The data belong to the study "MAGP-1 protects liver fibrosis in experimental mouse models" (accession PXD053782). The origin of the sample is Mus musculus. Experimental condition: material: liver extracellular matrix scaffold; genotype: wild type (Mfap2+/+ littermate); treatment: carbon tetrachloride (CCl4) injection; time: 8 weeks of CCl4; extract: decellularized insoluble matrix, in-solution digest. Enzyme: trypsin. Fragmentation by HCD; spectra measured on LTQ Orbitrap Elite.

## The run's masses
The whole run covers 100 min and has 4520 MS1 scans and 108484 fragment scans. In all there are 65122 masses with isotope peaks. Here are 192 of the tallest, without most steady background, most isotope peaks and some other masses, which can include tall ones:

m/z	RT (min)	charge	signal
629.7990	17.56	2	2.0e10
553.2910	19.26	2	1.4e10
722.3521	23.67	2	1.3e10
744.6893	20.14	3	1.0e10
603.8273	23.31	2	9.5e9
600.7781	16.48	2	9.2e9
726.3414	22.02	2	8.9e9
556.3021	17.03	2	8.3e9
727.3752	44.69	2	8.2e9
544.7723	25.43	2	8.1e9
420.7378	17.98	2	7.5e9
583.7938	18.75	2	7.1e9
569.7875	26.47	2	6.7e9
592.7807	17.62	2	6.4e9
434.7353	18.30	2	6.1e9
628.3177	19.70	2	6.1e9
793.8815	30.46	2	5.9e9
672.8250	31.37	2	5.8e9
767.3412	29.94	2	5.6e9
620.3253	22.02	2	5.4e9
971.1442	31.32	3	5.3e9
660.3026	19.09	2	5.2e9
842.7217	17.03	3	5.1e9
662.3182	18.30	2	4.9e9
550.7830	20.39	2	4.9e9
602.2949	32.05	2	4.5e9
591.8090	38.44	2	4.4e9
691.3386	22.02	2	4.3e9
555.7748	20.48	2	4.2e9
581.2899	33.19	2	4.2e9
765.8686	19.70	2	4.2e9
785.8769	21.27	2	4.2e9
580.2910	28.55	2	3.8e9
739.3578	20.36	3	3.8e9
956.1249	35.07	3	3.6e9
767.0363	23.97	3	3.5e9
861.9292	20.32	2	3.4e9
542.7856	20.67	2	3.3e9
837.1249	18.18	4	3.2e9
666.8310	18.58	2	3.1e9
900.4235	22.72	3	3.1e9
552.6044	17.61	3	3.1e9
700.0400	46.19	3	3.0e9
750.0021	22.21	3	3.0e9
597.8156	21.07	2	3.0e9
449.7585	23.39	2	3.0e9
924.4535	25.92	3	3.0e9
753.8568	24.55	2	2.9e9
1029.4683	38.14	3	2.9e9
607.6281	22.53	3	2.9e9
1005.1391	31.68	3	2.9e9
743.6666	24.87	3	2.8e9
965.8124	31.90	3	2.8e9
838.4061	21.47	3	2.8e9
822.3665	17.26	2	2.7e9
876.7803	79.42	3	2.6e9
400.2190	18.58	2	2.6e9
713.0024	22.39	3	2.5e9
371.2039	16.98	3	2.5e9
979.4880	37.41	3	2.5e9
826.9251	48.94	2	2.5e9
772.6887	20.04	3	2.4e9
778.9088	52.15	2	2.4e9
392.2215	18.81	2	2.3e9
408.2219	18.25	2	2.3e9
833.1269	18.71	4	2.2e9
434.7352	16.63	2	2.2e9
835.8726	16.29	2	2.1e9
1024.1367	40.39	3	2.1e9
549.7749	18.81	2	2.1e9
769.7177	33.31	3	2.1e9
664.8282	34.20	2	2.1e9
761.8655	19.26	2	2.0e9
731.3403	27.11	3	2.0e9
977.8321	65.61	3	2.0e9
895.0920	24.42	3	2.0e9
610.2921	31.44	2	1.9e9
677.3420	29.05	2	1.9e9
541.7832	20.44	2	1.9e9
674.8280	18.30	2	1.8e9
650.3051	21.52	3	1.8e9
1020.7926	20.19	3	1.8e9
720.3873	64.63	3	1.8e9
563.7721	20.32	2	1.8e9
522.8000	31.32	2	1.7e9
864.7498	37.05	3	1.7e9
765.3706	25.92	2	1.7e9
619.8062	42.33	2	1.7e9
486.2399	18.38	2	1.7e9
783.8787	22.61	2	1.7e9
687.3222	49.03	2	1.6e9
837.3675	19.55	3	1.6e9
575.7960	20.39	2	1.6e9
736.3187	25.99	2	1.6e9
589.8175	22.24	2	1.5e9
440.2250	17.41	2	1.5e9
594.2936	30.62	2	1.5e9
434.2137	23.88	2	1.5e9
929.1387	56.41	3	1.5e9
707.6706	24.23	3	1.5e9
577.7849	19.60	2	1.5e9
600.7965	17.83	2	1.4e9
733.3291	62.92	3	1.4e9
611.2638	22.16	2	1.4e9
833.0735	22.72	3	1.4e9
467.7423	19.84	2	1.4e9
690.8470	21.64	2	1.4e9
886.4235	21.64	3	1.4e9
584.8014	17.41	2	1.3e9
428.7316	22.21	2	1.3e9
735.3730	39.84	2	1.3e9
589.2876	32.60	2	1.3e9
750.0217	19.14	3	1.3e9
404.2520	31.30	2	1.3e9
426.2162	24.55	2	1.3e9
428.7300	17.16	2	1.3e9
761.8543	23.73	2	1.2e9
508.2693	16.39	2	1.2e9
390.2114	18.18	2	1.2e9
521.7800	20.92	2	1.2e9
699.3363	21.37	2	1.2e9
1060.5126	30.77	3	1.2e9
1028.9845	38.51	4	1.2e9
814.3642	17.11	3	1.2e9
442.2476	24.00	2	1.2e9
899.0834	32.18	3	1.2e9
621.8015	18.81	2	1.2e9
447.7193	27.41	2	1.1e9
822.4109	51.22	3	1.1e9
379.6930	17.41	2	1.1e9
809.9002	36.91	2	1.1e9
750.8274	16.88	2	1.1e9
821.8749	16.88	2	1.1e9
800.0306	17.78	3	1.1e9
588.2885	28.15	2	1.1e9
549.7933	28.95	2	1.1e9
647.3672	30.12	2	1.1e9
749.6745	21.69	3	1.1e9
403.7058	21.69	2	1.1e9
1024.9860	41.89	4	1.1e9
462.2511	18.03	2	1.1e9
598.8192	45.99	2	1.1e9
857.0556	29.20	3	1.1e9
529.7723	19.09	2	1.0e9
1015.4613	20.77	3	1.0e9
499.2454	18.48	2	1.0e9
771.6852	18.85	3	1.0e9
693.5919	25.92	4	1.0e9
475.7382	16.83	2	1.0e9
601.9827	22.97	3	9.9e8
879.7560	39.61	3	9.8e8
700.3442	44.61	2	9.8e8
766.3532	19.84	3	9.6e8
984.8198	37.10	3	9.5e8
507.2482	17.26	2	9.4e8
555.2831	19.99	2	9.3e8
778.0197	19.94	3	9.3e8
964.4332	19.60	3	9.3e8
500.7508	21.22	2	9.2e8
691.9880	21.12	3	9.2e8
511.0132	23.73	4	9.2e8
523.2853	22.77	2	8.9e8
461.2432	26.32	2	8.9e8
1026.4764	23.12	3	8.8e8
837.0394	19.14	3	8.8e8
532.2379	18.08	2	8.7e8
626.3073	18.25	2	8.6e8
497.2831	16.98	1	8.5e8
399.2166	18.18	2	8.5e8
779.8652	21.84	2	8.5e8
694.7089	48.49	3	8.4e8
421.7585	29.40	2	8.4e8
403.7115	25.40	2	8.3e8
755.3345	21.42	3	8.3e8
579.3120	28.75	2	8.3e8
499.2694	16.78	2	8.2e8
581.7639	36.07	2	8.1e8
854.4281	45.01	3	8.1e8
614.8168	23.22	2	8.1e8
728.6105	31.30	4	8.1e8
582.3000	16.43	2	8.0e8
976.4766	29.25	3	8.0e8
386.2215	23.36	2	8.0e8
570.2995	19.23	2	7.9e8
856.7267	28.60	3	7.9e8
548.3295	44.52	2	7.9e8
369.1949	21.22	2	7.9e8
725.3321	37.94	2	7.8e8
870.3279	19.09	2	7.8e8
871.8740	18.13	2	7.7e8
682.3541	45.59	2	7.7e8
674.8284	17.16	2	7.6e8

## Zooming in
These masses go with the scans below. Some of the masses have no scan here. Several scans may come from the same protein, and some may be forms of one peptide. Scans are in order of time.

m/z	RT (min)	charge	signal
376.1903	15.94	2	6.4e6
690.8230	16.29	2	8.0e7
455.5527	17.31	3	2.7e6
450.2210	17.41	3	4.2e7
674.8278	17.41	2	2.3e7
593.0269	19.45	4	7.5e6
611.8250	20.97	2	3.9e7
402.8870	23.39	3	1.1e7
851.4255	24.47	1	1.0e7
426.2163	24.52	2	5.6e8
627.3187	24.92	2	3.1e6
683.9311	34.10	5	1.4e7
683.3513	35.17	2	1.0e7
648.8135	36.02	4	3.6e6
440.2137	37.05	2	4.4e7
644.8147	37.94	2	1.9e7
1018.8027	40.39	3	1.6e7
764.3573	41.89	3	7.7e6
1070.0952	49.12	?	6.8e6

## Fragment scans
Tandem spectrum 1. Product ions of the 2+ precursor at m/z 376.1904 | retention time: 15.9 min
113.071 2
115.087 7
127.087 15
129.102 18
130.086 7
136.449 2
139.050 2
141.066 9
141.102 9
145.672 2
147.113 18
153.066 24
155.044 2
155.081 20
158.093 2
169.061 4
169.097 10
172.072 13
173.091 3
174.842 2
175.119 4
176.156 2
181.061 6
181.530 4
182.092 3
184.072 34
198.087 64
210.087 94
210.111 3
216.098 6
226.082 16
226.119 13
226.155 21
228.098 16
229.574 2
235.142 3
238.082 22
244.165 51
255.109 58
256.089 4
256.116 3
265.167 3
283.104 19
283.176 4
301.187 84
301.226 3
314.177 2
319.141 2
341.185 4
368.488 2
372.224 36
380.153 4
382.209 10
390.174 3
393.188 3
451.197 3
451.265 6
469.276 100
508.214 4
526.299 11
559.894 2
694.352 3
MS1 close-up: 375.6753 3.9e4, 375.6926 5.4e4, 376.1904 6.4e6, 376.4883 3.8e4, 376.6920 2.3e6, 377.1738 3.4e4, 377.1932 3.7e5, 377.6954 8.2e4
Candidate sequences:
  GD(-h2o)AGPAGPK 90%
Fragment matches:
  147.113 y1
  244.165 y2
  301.187 y3
  372.224 y4
  469.276 y5
  235.142 y5++
  526.299 y6
  694.352 y8
  155.044 b2
  226.082 b3
  283.104 b4
  380.153 b5
  451.197 b6
  508.214 b7
  129.102 y1-H2O
  130.086 y1-NH3
  226.155 y2-H2O
  283.176 y3-H2O
  198.087 a3
  255.109 a4
  127.087 int. GP-CO
  141.066 int. D(-h2o)A-CO
  141.102 int. PA-CO
  155.081 int. GP
  169.061 int. D(-h2o)A
  169.097 int. PA
  226.119 int. AGP

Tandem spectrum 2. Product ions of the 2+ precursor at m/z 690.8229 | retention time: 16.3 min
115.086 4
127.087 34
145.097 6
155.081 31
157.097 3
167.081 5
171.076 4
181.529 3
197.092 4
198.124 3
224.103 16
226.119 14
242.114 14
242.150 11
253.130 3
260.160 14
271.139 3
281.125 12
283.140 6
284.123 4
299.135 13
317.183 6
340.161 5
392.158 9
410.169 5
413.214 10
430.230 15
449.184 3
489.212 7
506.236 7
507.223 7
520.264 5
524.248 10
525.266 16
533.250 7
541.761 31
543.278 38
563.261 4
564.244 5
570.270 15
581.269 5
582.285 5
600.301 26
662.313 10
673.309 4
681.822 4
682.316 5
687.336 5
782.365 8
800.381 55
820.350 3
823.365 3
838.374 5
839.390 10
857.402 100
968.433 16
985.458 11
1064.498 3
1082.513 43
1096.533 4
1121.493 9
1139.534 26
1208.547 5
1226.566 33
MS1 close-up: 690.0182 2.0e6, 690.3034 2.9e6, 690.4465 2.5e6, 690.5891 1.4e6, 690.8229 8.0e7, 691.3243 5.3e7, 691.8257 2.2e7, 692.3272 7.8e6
Candidate sequences:
  GPSGPQGP(ox)SGP(ox)P(ox)GP(ox)K 75%
  none of these 25%
Fragment matches:
  260.160 y2
  317.183 y3
  430.230 y4
  543.278 y5
  600.301 y6
  687.336 y7
  800.381 y8
  857.402 y9
  985.458 y10
  1082.513 y11
  541.761 y11++
  1139.534 y12
  570.270 y12++
  1226.566 y13
  662.313 y14++
  155.081 b2
  242.114 b3
  299.135 b4
  524.248 b6
  581.269 b7
  838.374 b10
  1121.493 b13
  242.150 y2-H2O
  782.365 y8-H2O
  839.390 y9-H2O
  968.433 y10-NH3
  1064.498 y11-H2O
  533.250 y11-NH3++
  1208.547 y13-H2O
  224.103 b3-H2O
  281.125 b4-H2O
  506.236 b6-H2O
  507.223 b6-NH3
  563.261 b7-H2O
  564.244 b7-NH3
  127.087 a2
  271.139 a4
  681.822 p-H2O++
  682.316 p-NH3++
  171.076 int. GP(ox)
  198.124 int. PQ-CO
  226.119 int. PQ
  283.140 int. GPQ
  284.123 int. GP(ox)P(ox)
  340.161 int. GPQG

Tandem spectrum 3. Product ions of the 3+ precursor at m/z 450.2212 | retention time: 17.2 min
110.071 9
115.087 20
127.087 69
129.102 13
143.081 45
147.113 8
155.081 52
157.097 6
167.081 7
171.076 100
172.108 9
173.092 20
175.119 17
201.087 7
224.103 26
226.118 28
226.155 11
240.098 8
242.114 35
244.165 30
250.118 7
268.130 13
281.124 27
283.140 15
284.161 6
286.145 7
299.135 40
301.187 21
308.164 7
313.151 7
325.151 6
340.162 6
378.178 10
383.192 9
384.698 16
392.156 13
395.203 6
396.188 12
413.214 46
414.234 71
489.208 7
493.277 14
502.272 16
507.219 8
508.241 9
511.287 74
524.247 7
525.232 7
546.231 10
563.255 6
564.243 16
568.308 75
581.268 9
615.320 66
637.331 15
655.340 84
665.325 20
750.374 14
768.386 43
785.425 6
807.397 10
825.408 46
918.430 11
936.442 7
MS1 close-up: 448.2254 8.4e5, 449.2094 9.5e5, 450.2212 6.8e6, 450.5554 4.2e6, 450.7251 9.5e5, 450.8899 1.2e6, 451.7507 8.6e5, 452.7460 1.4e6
Candidate sequences:
  GPSGPQGP(ox)SGPP(ox)GPK 90%
Fragment matches:
  147.113 y1
  244.165 y2
  301.187 y3
  414.234 y4
  511.287 y5
  568.308 y6
  655.340 y7
  768.386 y8
  384.698 y8++
  825.408 y9
  155.081 b2
  242.114 b3
  299.135 b4
  396.188 b5
  524.247 b6
  581.268 b7
  129.102 y1-H2O
  226.155 y2-H2O
  284.161 y3-NH3
  637.331 y7-H2O
  750.374 y8-H2O
  807.397 y9-H2O
  936.442 y10-NH3
  224.103 b3-H2O
  281.124 b4-H2O
  378.178 b5-H2O
  507.219 b6-NH3
  563.255 b7-H2O
  564.243 b7-NH3
  127.087 a2
  143.081 int. GP(ox)-CO
  171.076 int. GP(ox)
  173.092 int. P(ox)S-CO
  201.087 int. P(ox)S
  226.118 int. PQ
  268.130 int. GPP(ox)
  283.140 int. GPQ
  325.151 int. GPP(ox)G
  340.162 int. GPQG
  525.232 int. P(ox)SGPP(ox)G

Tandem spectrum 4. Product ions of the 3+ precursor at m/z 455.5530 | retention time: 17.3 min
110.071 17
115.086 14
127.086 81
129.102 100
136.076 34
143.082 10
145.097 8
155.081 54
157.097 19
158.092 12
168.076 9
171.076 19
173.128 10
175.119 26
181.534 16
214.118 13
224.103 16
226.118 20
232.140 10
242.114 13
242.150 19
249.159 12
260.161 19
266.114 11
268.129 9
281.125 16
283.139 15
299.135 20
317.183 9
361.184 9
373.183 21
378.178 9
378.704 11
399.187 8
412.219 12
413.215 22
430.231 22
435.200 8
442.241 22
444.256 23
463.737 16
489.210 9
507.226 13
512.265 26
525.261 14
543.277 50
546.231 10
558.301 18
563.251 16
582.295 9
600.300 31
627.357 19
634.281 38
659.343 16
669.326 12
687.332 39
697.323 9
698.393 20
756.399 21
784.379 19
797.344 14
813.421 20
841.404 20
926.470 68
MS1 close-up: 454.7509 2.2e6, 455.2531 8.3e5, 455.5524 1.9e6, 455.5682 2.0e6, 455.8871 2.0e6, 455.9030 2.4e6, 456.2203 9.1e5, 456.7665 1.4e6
Against scan 3, this peptide measures about 16.00 Da heavier. Recurring here: scan 3's b2, b3 and b4. Moved by the same mass: that scan's y2 to 260.161, y3 to 317.183, y4 to 430.231, y8 to 784.379, y9 to 841.404.
Candidate sequences:
  GPSGPQGPSGP(ox)P(ox)GP(ox)K 75%
  none of these 25%
Fragment matches:
  260.161 y2
  317.183 y3
  430.231 y4
  543.277 y5
  600.300 y6
  687.332 y7
  784.379 y8
  841.404 y9
  155.081 b2
  242.114 b3
  299.135 b4
  129.102 y1-H2O
  242.150 y2-H2O
  412.219 y4-H2O
  669.326 y7-H2O
  224.103 b3-H2O
  281.125 b4-H2O
  378.178 b5-H2O
  507.226 b6-NH3
  127.086 a2
  214.118 a3
  283.139 int. GPQ

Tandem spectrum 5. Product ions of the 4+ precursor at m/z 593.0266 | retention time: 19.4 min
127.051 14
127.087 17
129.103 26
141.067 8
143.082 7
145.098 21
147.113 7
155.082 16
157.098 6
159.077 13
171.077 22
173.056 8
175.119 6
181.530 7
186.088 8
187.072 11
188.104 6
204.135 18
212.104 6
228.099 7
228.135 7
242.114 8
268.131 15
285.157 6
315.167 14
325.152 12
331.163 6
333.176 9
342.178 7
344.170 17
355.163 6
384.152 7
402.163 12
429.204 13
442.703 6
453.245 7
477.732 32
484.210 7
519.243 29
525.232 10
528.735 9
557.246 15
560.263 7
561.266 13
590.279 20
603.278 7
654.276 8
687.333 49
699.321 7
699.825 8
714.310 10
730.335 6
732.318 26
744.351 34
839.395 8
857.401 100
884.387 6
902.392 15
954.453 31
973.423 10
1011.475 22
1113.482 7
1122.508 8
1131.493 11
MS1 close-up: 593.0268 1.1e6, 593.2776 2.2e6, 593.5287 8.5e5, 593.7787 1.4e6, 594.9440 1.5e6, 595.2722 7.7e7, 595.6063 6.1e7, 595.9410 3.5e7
Candidate sequences: unknown

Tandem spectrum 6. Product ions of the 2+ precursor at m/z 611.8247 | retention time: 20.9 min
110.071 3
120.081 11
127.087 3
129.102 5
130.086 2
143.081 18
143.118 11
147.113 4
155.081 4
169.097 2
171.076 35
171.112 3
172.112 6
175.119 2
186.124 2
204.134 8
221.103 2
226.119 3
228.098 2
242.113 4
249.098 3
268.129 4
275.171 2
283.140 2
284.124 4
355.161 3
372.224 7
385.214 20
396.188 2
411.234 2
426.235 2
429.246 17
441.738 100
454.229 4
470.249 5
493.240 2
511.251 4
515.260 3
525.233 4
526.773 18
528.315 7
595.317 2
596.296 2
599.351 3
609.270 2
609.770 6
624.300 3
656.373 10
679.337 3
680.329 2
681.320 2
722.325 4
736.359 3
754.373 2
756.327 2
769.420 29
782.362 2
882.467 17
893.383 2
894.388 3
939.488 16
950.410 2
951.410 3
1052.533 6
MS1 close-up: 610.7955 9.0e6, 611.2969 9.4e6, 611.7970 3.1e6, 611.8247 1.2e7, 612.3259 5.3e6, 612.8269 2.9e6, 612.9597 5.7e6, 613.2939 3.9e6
Candidate sequences:
  GLP(ox)GP(ox)P(ox)GAVGPAGK 90%
Fragment matches:
  147.113 y1
  204.134 y2
  275.171 y3
  372.224 y4
  429.246 y5
  528.315 y6
  599.351 y7
  656.373 y8
  769.420 y9
  385.214 y9++
  882.467 y10
  441.738 y10++
  939.488 y11
  470.249 y11++
  1052.533 y12
  526.773 y12++
  171.112 b2
  454.229 b5
  624.300 b7
  129.102 y1-H2O
  130.086 y1-NH3
  186.124 y2-H2O
  143.118 a2
  426.235 a5
  127.087 int. GP-CO
  143.081 int. P(ox)G-CO
  155.081 int. GP
  169.097 int. PA
  171.076 int. P(ox)G
  226.119 int. GPA
  242.113 int. P(ox)GA
  283.140 int. GPAG
  284.124 int. P(ox)GP(ox)
  355.161 int. P(ox)P(ox)GA
  511.251 int. P(ox)P(ox)GAVG
  525.233 int. P(ox)GP(ox)P(ox)GA

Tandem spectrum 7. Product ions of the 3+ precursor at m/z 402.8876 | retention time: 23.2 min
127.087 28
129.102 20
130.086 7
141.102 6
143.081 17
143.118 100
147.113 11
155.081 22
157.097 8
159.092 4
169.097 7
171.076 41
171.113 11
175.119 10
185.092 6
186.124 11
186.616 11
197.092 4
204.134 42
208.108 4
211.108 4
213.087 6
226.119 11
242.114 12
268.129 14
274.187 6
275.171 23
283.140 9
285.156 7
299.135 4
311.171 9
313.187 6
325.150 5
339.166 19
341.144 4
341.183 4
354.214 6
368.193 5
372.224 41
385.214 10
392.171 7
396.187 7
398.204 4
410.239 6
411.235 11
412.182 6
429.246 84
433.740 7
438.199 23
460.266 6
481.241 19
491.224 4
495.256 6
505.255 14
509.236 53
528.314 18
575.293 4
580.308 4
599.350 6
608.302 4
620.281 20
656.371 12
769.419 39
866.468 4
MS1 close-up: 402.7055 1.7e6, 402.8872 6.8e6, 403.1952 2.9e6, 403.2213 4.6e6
Compared with scan 6, this peptide measures about 15.99 Da lighter. Recurring here: scan 6's y3, y4, y5, y6, y7, y8, y9 and y9++. Shifted by that mass, divided by the ion's charge: scan 6's b7 to 608.302, y10 to 866.468, y10++ to 433.740.
Candidate sequences:
  GLP(ox)GPP(ox)GAVGPAGK 70%
  none of these 30%
Fragment matches:
  147.113 y1
  204.134 y2
  275.171 y3
  372.224 y4
  186.616 y4++
  429.246 y5
  528.314 y6
  599.350 y7
  656.371 y8
  769.419 y9
  385.214 y9++
  866.468 y10
  433.740 y10++
  171.113 b2
  341.183 b4
  608.302 b7
  129.102 y1-H2O
  130.086 y1-NH3
  186.124 y2-H2O
  354.214 y4-H2O
  143.118 a2
  313.187 a4
  580.308 a7
  127.087 int. GP-CO
  141.102 int. PA-CO
  143.081 int. P(ox)G-CO
  155.081 int. GP
  157.097 int. VG
  169.097 int. PA
  171.076 int. P(ox)G
  211.108 int. PP(ox)
  226.119 int. GPA
  242.114 int. P(ox)GA
  268.129 int. P(ox)GP
  283.140 int. GPAG
  285.156 int. GAVG
  325.150 int. GPP(ox)G
  339.166 int. PP(ox)GA
  398.204 int. P(ox)GAVG
  438.199 int. P(ox)GPP(ox)G
  495.256 int. PP(ox)GAVG
  509.236 int. P(ox)GPP(ox)GA

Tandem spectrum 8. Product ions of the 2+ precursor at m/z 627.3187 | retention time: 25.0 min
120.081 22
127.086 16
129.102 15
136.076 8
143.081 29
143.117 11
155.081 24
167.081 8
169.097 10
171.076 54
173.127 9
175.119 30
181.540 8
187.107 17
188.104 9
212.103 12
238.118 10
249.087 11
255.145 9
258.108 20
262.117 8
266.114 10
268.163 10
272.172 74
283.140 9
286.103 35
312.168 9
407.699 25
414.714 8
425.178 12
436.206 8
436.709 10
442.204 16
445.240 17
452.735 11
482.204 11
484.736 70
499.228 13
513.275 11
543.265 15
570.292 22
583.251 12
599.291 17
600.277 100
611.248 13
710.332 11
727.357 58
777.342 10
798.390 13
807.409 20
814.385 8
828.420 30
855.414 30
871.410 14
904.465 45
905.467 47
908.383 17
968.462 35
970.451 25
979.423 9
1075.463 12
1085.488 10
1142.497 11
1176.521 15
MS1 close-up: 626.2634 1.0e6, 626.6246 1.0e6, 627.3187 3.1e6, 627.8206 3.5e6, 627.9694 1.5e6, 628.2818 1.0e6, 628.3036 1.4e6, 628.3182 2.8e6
Candidate sequences:
  VSVPGPM(ox)GPSGPR 50%
  VSVP(ox)GPMGPSGPR 35%
  VSVPGP(ox)MGPSGPR 15%
Fragment matches, assuming the first:
  175.119 y1
  272.172 y2
  513.275 y5
  570.292 y6
  814.385 y8
  407.699 y8++
  871.410 y9
  436.206 y9++
  968.462 y10
  484.736 y10++
  187.107 b2
  255.145 y2-NH3
  312.168 y3-NH3
  807.409 y9-CH4SO
  904.465 y10-CH4SO
  452.735 y10-CH4SO++
  169.097 b2-H2O
  268.163 b3-H2O
  905.467 y10-CH4SO isotope

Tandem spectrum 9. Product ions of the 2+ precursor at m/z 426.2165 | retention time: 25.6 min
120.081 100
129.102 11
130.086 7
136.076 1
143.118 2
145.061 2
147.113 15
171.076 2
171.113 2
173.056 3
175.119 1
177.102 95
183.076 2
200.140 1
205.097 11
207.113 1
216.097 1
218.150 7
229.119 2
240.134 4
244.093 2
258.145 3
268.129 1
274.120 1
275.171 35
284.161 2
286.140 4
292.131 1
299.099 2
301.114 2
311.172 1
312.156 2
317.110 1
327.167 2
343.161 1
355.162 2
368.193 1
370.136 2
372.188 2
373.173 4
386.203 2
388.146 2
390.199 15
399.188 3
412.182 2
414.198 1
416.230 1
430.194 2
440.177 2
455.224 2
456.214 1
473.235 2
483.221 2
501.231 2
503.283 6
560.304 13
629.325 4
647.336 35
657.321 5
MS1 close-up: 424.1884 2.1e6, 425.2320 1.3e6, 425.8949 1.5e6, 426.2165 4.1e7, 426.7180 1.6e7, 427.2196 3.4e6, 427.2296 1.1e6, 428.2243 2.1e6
Candidate sequences:
  GFSGLDGAK 99%
Fragment matches:
  147.113 y1
  218.150 y2
  275.171 y3
  390.199 y4
  503.283 y5
  560.304 y6
  647.336 y7
  205.097 b2
  292.131 b3
  129.102 y1-H2O
  130.086 y1-NH3
  200.140 y2-H2O
  258.145 y3-NH3
  372.188 y4-H2O
  373.173 y4-NH3
  629.325 y7-H2O
  274.120 b3-H2O
  177.102 a2
  143.118 int. GL-CO
  145.061 int. SG
  171.113 int. GL
  173.056 int. DG
  229.119 int. LD
  244.093 int. DGA
  286.140 int. GLD
  343.161 int. GLDG
  120.081 Imm-F

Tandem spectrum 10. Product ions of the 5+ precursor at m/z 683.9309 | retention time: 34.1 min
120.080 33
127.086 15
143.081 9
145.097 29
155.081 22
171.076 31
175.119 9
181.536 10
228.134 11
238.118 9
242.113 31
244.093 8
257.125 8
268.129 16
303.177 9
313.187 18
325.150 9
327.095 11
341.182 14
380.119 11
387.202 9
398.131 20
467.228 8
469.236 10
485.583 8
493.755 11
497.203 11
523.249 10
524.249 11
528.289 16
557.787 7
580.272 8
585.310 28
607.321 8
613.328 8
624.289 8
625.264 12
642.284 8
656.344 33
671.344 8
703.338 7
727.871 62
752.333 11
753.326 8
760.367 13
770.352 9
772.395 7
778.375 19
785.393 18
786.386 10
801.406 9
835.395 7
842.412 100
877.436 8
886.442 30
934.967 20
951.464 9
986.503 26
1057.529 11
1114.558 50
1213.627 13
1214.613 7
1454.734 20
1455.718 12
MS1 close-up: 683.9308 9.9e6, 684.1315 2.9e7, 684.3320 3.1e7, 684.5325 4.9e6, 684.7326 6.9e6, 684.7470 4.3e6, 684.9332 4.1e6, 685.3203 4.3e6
Candidate sequences: no confident match

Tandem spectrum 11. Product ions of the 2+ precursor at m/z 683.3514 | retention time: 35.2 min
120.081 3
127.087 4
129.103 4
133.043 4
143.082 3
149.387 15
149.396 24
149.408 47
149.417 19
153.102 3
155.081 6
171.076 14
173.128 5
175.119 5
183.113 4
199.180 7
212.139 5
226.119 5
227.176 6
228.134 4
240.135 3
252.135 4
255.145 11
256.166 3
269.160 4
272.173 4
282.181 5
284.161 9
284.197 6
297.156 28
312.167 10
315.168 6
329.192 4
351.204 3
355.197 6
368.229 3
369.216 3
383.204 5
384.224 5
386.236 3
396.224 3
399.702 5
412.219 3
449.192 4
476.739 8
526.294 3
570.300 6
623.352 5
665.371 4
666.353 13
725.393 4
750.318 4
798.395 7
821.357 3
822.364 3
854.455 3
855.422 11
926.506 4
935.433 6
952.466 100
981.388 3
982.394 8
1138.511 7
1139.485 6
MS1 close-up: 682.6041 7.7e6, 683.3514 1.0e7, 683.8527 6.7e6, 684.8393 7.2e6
Candidate sequences:
  AGVSVPGPMGPSGPR 99%
Fragment matches:
  175.119 y1
  272.173 y2
  329.192 y3
  570.300 y6
  798.395 y8
  399.702 y8++
  855.422 y9
  952.466 y10
  476.739 y10++
  228.134 b3
  315.168 b4
  665.371 b8
  255.145 y2-NH3
  312.167 y3-NH3
  935.433 y10-NH3
  297.156 b4-H2O
  396.224 b5-H2O
  127.087 int. PG-CO
  155.081 int. PG
  252.135 int. PGP
  284.161 int. SVP
  351.204 int. VPGP

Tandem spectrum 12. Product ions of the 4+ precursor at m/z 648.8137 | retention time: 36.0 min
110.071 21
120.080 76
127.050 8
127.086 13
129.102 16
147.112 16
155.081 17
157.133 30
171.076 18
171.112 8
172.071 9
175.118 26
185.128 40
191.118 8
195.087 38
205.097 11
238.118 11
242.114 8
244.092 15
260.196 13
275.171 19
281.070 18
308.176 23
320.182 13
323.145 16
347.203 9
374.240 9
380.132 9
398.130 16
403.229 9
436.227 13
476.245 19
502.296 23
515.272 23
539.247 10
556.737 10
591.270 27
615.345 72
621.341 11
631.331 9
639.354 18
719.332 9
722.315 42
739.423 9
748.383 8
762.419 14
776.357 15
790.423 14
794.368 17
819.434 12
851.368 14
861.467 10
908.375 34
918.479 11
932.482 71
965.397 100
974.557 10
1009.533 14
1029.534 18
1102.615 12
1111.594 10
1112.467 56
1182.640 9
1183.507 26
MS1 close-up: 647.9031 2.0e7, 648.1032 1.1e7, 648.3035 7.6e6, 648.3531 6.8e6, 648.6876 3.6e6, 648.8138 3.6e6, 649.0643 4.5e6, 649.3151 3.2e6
Candidate sequences:
  GNDGAVGAAGP(ox)P(ox)GPTGPTGPP(ox)GFP(ox)GAVGAK 10%
  GNDGAVGAAGPP(ox)GP(ox)TGPTGPP(ox)GFP(ox)GAVGAK 10%
  GNDGAVGAAGPP(ox)GPTGP(ox)TGPP(ox)GFP(ox)GAVGAK 10%
  none of these 70%
Fragment matches, assuming the first:
  147.112 y1
  275.171 y3
  374.240 y4
  502.296 y6
  615.345 y7
  308.176 y7++
  762.419 y8
  819.434 y9
  932.482 y10
  1029.534 y11
  515.272 y11++
  172.071 b2
  129.102 y1-H2O
  398.130 b5-NH3
  242.114 int. AGP(ox)
  244.092 int. DGA
  539.247 int. P(ox)P(ox)GPTG
  120.080 Imm-F

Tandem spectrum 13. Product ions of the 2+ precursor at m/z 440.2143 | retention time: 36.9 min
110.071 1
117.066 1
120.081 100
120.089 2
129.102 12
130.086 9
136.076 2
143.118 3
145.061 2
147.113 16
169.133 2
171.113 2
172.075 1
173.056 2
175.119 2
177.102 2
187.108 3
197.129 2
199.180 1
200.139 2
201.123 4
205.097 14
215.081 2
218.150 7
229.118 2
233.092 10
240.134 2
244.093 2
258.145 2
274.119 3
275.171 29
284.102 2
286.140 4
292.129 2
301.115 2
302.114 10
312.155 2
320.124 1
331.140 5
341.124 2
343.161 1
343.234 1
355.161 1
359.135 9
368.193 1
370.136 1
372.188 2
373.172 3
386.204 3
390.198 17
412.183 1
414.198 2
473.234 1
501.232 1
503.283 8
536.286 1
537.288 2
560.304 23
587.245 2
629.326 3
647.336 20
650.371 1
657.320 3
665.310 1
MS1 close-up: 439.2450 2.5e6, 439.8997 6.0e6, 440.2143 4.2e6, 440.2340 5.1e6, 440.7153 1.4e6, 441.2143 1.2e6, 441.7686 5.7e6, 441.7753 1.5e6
Against scan 9, the neutral mass is about 28.00 Da heavier. The peaks in common include that scan's y1, y2, y3, y4, y5, y6 and y7. Shifted by that mass: scan 9's b2 to 233.092, b3 to 320.124.
Candidate sequences:
  (fo)-GFSGLDGAK 85%
  none of these 15%
Fragment matches:
  147.113 y1
  218.150 y2
  275.171 y3
  390.198 y4
  503.283 y5
  560.304 y6
  647.336 y7
  233.092 b2
  320.124 b3
  129.102 y1-H2O
  130.086 y1-NH3
  200.139 y2-H2O
  201.123 y2-NH3
  258.145 y3-NH3
  372.188 y4-H2O
  373.172 y4-NH3
  629.326 y7-H2O
  215.081 b2-H2O
  302.114 b3-H2O
  359.135 b4-H2O
  587.245 b6-H2O
  205.097 a2
  292.129 a3
  117.066 int. SG-CO
  143.118 int. GL-CO
  145.061 int. SG
  171.113 int. GL
  173.056 int. DG
  229.118 int. LD
  244.093 int. DGA
  286.140 int. GLD
  343.161 int. GLDG
  120.081 Imm-F

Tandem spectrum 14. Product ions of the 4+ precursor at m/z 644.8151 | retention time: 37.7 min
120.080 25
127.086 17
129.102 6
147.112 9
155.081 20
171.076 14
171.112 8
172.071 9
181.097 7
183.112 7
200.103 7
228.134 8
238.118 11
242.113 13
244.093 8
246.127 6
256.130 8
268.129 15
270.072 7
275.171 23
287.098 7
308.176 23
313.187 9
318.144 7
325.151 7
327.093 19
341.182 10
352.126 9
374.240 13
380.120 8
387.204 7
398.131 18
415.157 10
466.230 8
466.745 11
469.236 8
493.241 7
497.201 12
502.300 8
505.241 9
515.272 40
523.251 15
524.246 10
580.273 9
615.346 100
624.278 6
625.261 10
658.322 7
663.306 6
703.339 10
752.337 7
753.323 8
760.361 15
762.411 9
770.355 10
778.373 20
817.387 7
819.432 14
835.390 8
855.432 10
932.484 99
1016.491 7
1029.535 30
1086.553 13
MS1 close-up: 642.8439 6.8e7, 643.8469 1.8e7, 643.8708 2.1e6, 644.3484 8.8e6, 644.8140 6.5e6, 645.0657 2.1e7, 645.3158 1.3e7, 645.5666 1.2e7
Candidate sequences:
  GNDGAVGAAGPP(ox)GPTGPTGPP(ox)GFP(ox)GAVGAK 60%
  none of these 40%
Fragment matches:
  147.112 y1
  275.171 y3
  374.240 y4
  502.300 y6
  615.346 y7
  308.176 y7++
  762.411 y8
  819.432 y9
  932.484 y10
  466.745 y10++
  1029.535 y11
  515.272 y11++
  1086.553 y12
  855.432 y19++
  172.071 b2
  287.098 b3
  415.157 b5
  129.102 y1-H2O
  270.072 b3-NH3
  327.093 b4-NH3
  398.131 b5-NH3
  497.201 b6-NH3
  624.278 b8-H2O
  625.261 b8-NH3
  752.337 b10-H2O
  127.086 int. GP-CO
  155.081 int. GP
  171.076 int. P(ox)G
  171.112 int. AV
  200.103 int. GAA
  228.134 int. GAV
  238.118 int. GPT-H2O
  242.113 int. P(ox)GA
  244.093 int. DGA
  256.130 int. GPT
  268.129 int. GPP(ox)
  318.144 int. P(ox)GF
  325.151 int. GPP(ox)G
  341.182 int. P(ox)GAV
  466.230 int. PP(ox)GPT
  523.251 int. PP(ox)GPTG
  120.080 Imm-F

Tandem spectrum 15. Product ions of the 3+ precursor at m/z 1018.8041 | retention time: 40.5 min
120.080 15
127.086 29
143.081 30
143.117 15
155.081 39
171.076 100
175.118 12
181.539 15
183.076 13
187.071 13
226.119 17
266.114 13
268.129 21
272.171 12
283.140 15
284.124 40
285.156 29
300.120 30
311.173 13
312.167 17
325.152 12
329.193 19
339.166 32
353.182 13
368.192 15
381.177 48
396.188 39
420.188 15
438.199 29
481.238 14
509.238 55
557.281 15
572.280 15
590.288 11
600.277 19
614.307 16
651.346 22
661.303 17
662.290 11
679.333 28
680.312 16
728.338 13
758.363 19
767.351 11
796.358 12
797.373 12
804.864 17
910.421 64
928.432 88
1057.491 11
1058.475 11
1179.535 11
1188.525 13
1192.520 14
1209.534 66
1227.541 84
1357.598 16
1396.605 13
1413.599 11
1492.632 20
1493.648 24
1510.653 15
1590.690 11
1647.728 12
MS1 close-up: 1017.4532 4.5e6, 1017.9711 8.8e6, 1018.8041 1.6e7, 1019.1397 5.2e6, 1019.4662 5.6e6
Candidate sequences:
  GLP(ox)GPP(ox)GAPGPQGFQGPPGEP(ox)GEP(ox)GGSGPMGPR 35%
  none of these 65%
Fragment matches:
  175.118 y1
  272.171 y2
  329.193 y3
  557.281 y5
  614.307 y6
  758.363 y8
  928.432 y10
  1057.491 y11
  1227.541 y13
  1413.599 y15
  1510.653 y16
  1188.525 y25++
  1357.598 y29++
  679.333 b8
  312.167 y3-NH3
  797.373 y9-H2O
  910.421 y10-H2O
  1209.534 y13-H2O
  1396.605 y15-NH3
  1492.632 y16-H2O
  1493.648 y16-NH3
  1590.690 y17-NH3
  1647.728 y18-NH3
  1179.535 y25-H2O++
  590.288 b7-H2O
  143.117 a2
  651.346 a8
  127.086 int. GP-CO
  143.081 int. P(ox)G-CO
  155.081 int. GP
  171.076 int. P(ox)G
  187.071 int. GE
  226.119 int. PQ
  266.114 int. PGE-H2O
  268.129 int. P(ox)GP
  283.140 int. GPQ
  284.124 int. PGE
  300.120 int. GEP(ox)
  325.152 int. GPP(ox)G
  339.166 int. PP(ox)GA
  381.177 int. P(ox)GPP(ox)
  396.188 int. P(ox)GAPG
  438.199 int. P(ox)GPP(ox)G
  509.238 int. P(ox)GPP(ox)GA
  120.080 Imm-F

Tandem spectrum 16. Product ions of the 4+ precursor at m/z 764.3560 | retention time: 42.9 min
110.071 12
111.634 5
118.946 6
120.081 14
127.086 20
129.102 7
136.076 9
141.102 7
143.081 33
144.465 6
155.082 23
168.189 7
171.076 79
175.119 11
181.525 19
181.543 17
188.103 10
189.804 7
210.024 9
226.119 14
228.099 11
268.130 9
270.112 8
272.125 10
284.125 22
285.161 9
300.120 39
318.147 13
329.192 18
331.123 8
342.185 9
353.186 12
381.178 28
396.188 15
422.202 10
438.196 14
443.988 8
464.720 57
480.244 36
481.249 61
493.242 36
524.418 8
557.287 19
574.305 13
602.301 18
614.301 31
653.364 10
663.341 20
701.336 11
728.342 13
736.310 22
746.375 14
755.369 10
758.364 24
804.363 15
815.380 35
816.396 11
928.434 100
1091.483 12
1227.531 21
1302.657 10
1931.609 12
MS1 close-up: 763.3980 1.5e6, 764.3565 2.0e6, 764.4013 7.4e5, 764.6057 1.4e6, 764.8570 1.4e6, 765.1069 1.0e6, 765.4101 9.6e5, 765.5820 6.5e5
Candidate sequences:
  GLP(ox)GPPGAP(ox)GPQGFQGPPGEP(ox)GEP(ox)GGSGPMGPR 15%
  GLPGPP(ox)GAP(ox)GPQGFQGPPGEP(ox)GEP(ox)GGSGPMGPR 15%
  none of these 70%
Fragment matches, assuming the first:
  175.119 y1
  329.192 y3
  557.287 y5
  614.301 y6
  701.336 y7
  758.364 y8
  815.380 y9
  928.434 y10
  464.720 y10++
  1227.531 y13
  804.363 y17++
  663.341 b8
  574.305 b7-H2O
  226.119 int. PGA
  228.099 int. P(ox)GG
  268.130 int. P(ox)GP
  284.125 int. PGE
  300.120 int. GEP(ox)
  381.178 int. PPGE
  396.188 int. P(ox)GPQ
  422.202 int. P(ox)GPPG
  493.242 int. P(ox)GPPGA
  120.081 Imm-F

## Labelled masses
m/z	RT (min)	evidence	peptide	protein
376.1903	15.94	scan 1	GD(-h2o)AGPAGPK	Col1a1
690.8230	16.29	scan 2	GPSGPQGP(ox)SGP(ox)P(ox)GP(ox)K (uncertain)	Col1a1, if the peptide is right
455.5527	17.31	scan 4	GPSGPQGPSGP(ox)P(ox)GP(ox)K (uncertain)	Col1a1, if the peptide is right
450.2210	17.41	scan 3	GPSGPQGP(ox)SGPP(ox)GPK	Col1a1
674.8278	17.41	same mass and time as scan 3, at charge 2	GPSGPQGP(ox)SGPP(ox)GPK	Col1a1
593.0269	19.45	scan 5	unknown	-
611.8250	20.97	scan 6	GLP(ox)GP(ox)P(ox)GAVGPAGK	Col1a1
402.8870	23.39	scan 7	GLP(ox)GPP(ox)GAVGPAGK (uncertain)	Col1a1, if the peptide is right
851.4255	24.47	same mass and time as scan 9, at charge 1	GFSGLDGAK	Col1a1
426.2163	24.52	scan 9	GFSGLDGAK	Col1a1
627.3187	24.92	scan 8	VSVPGPM(ox)GPSGPR (site uncertain)	Col1a1
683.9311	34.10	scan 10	unknown	-
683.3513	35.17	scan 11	AGVSVPGPMGPSGPR	Col1a1
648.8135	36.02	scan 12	GNDGAVGAAGP(ox)P(ox)GPTGPTGPP(ox)GFP(ox)GAVGAK (only a guess)	Col1a1, if the peptide is right
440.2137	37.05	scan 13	(fo)-GFSGLDGAK	Col1a1
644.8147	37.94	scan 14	GNDGAVGAAGPP(ox)GPTGPTGPP(ox)GFP(ox)GAVGAK (uncertain)	Col1a1, if the peptide is right
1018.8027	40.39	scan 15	GLP(ox)GPP(ox)GAPGPQGFQGPPGEP(ox)GEP(ox)GGSGPMGPR (only a guess)	Col1a1, if the peptide is right
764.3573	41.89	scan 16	GLP(ox)GPPGAP(ox)GPQGFQGPPGEP(ox)GEP(ox)GGSGPMGPR (only a guess)	Col1a1, if the peptide is right
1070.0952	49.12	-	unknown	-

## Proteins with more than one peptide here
- Scans 1, 3, 6, 8, 9, 11 and 13: 6 peptides of Collagen alpha-1(I) chain (Col1a1, P11087). These scans cover residues 162-176, 258-275, 405-419 and 588-601 of its 1453 residues. Scans 2, 4, 7, 12, 14, 15 and 16 may belong here too.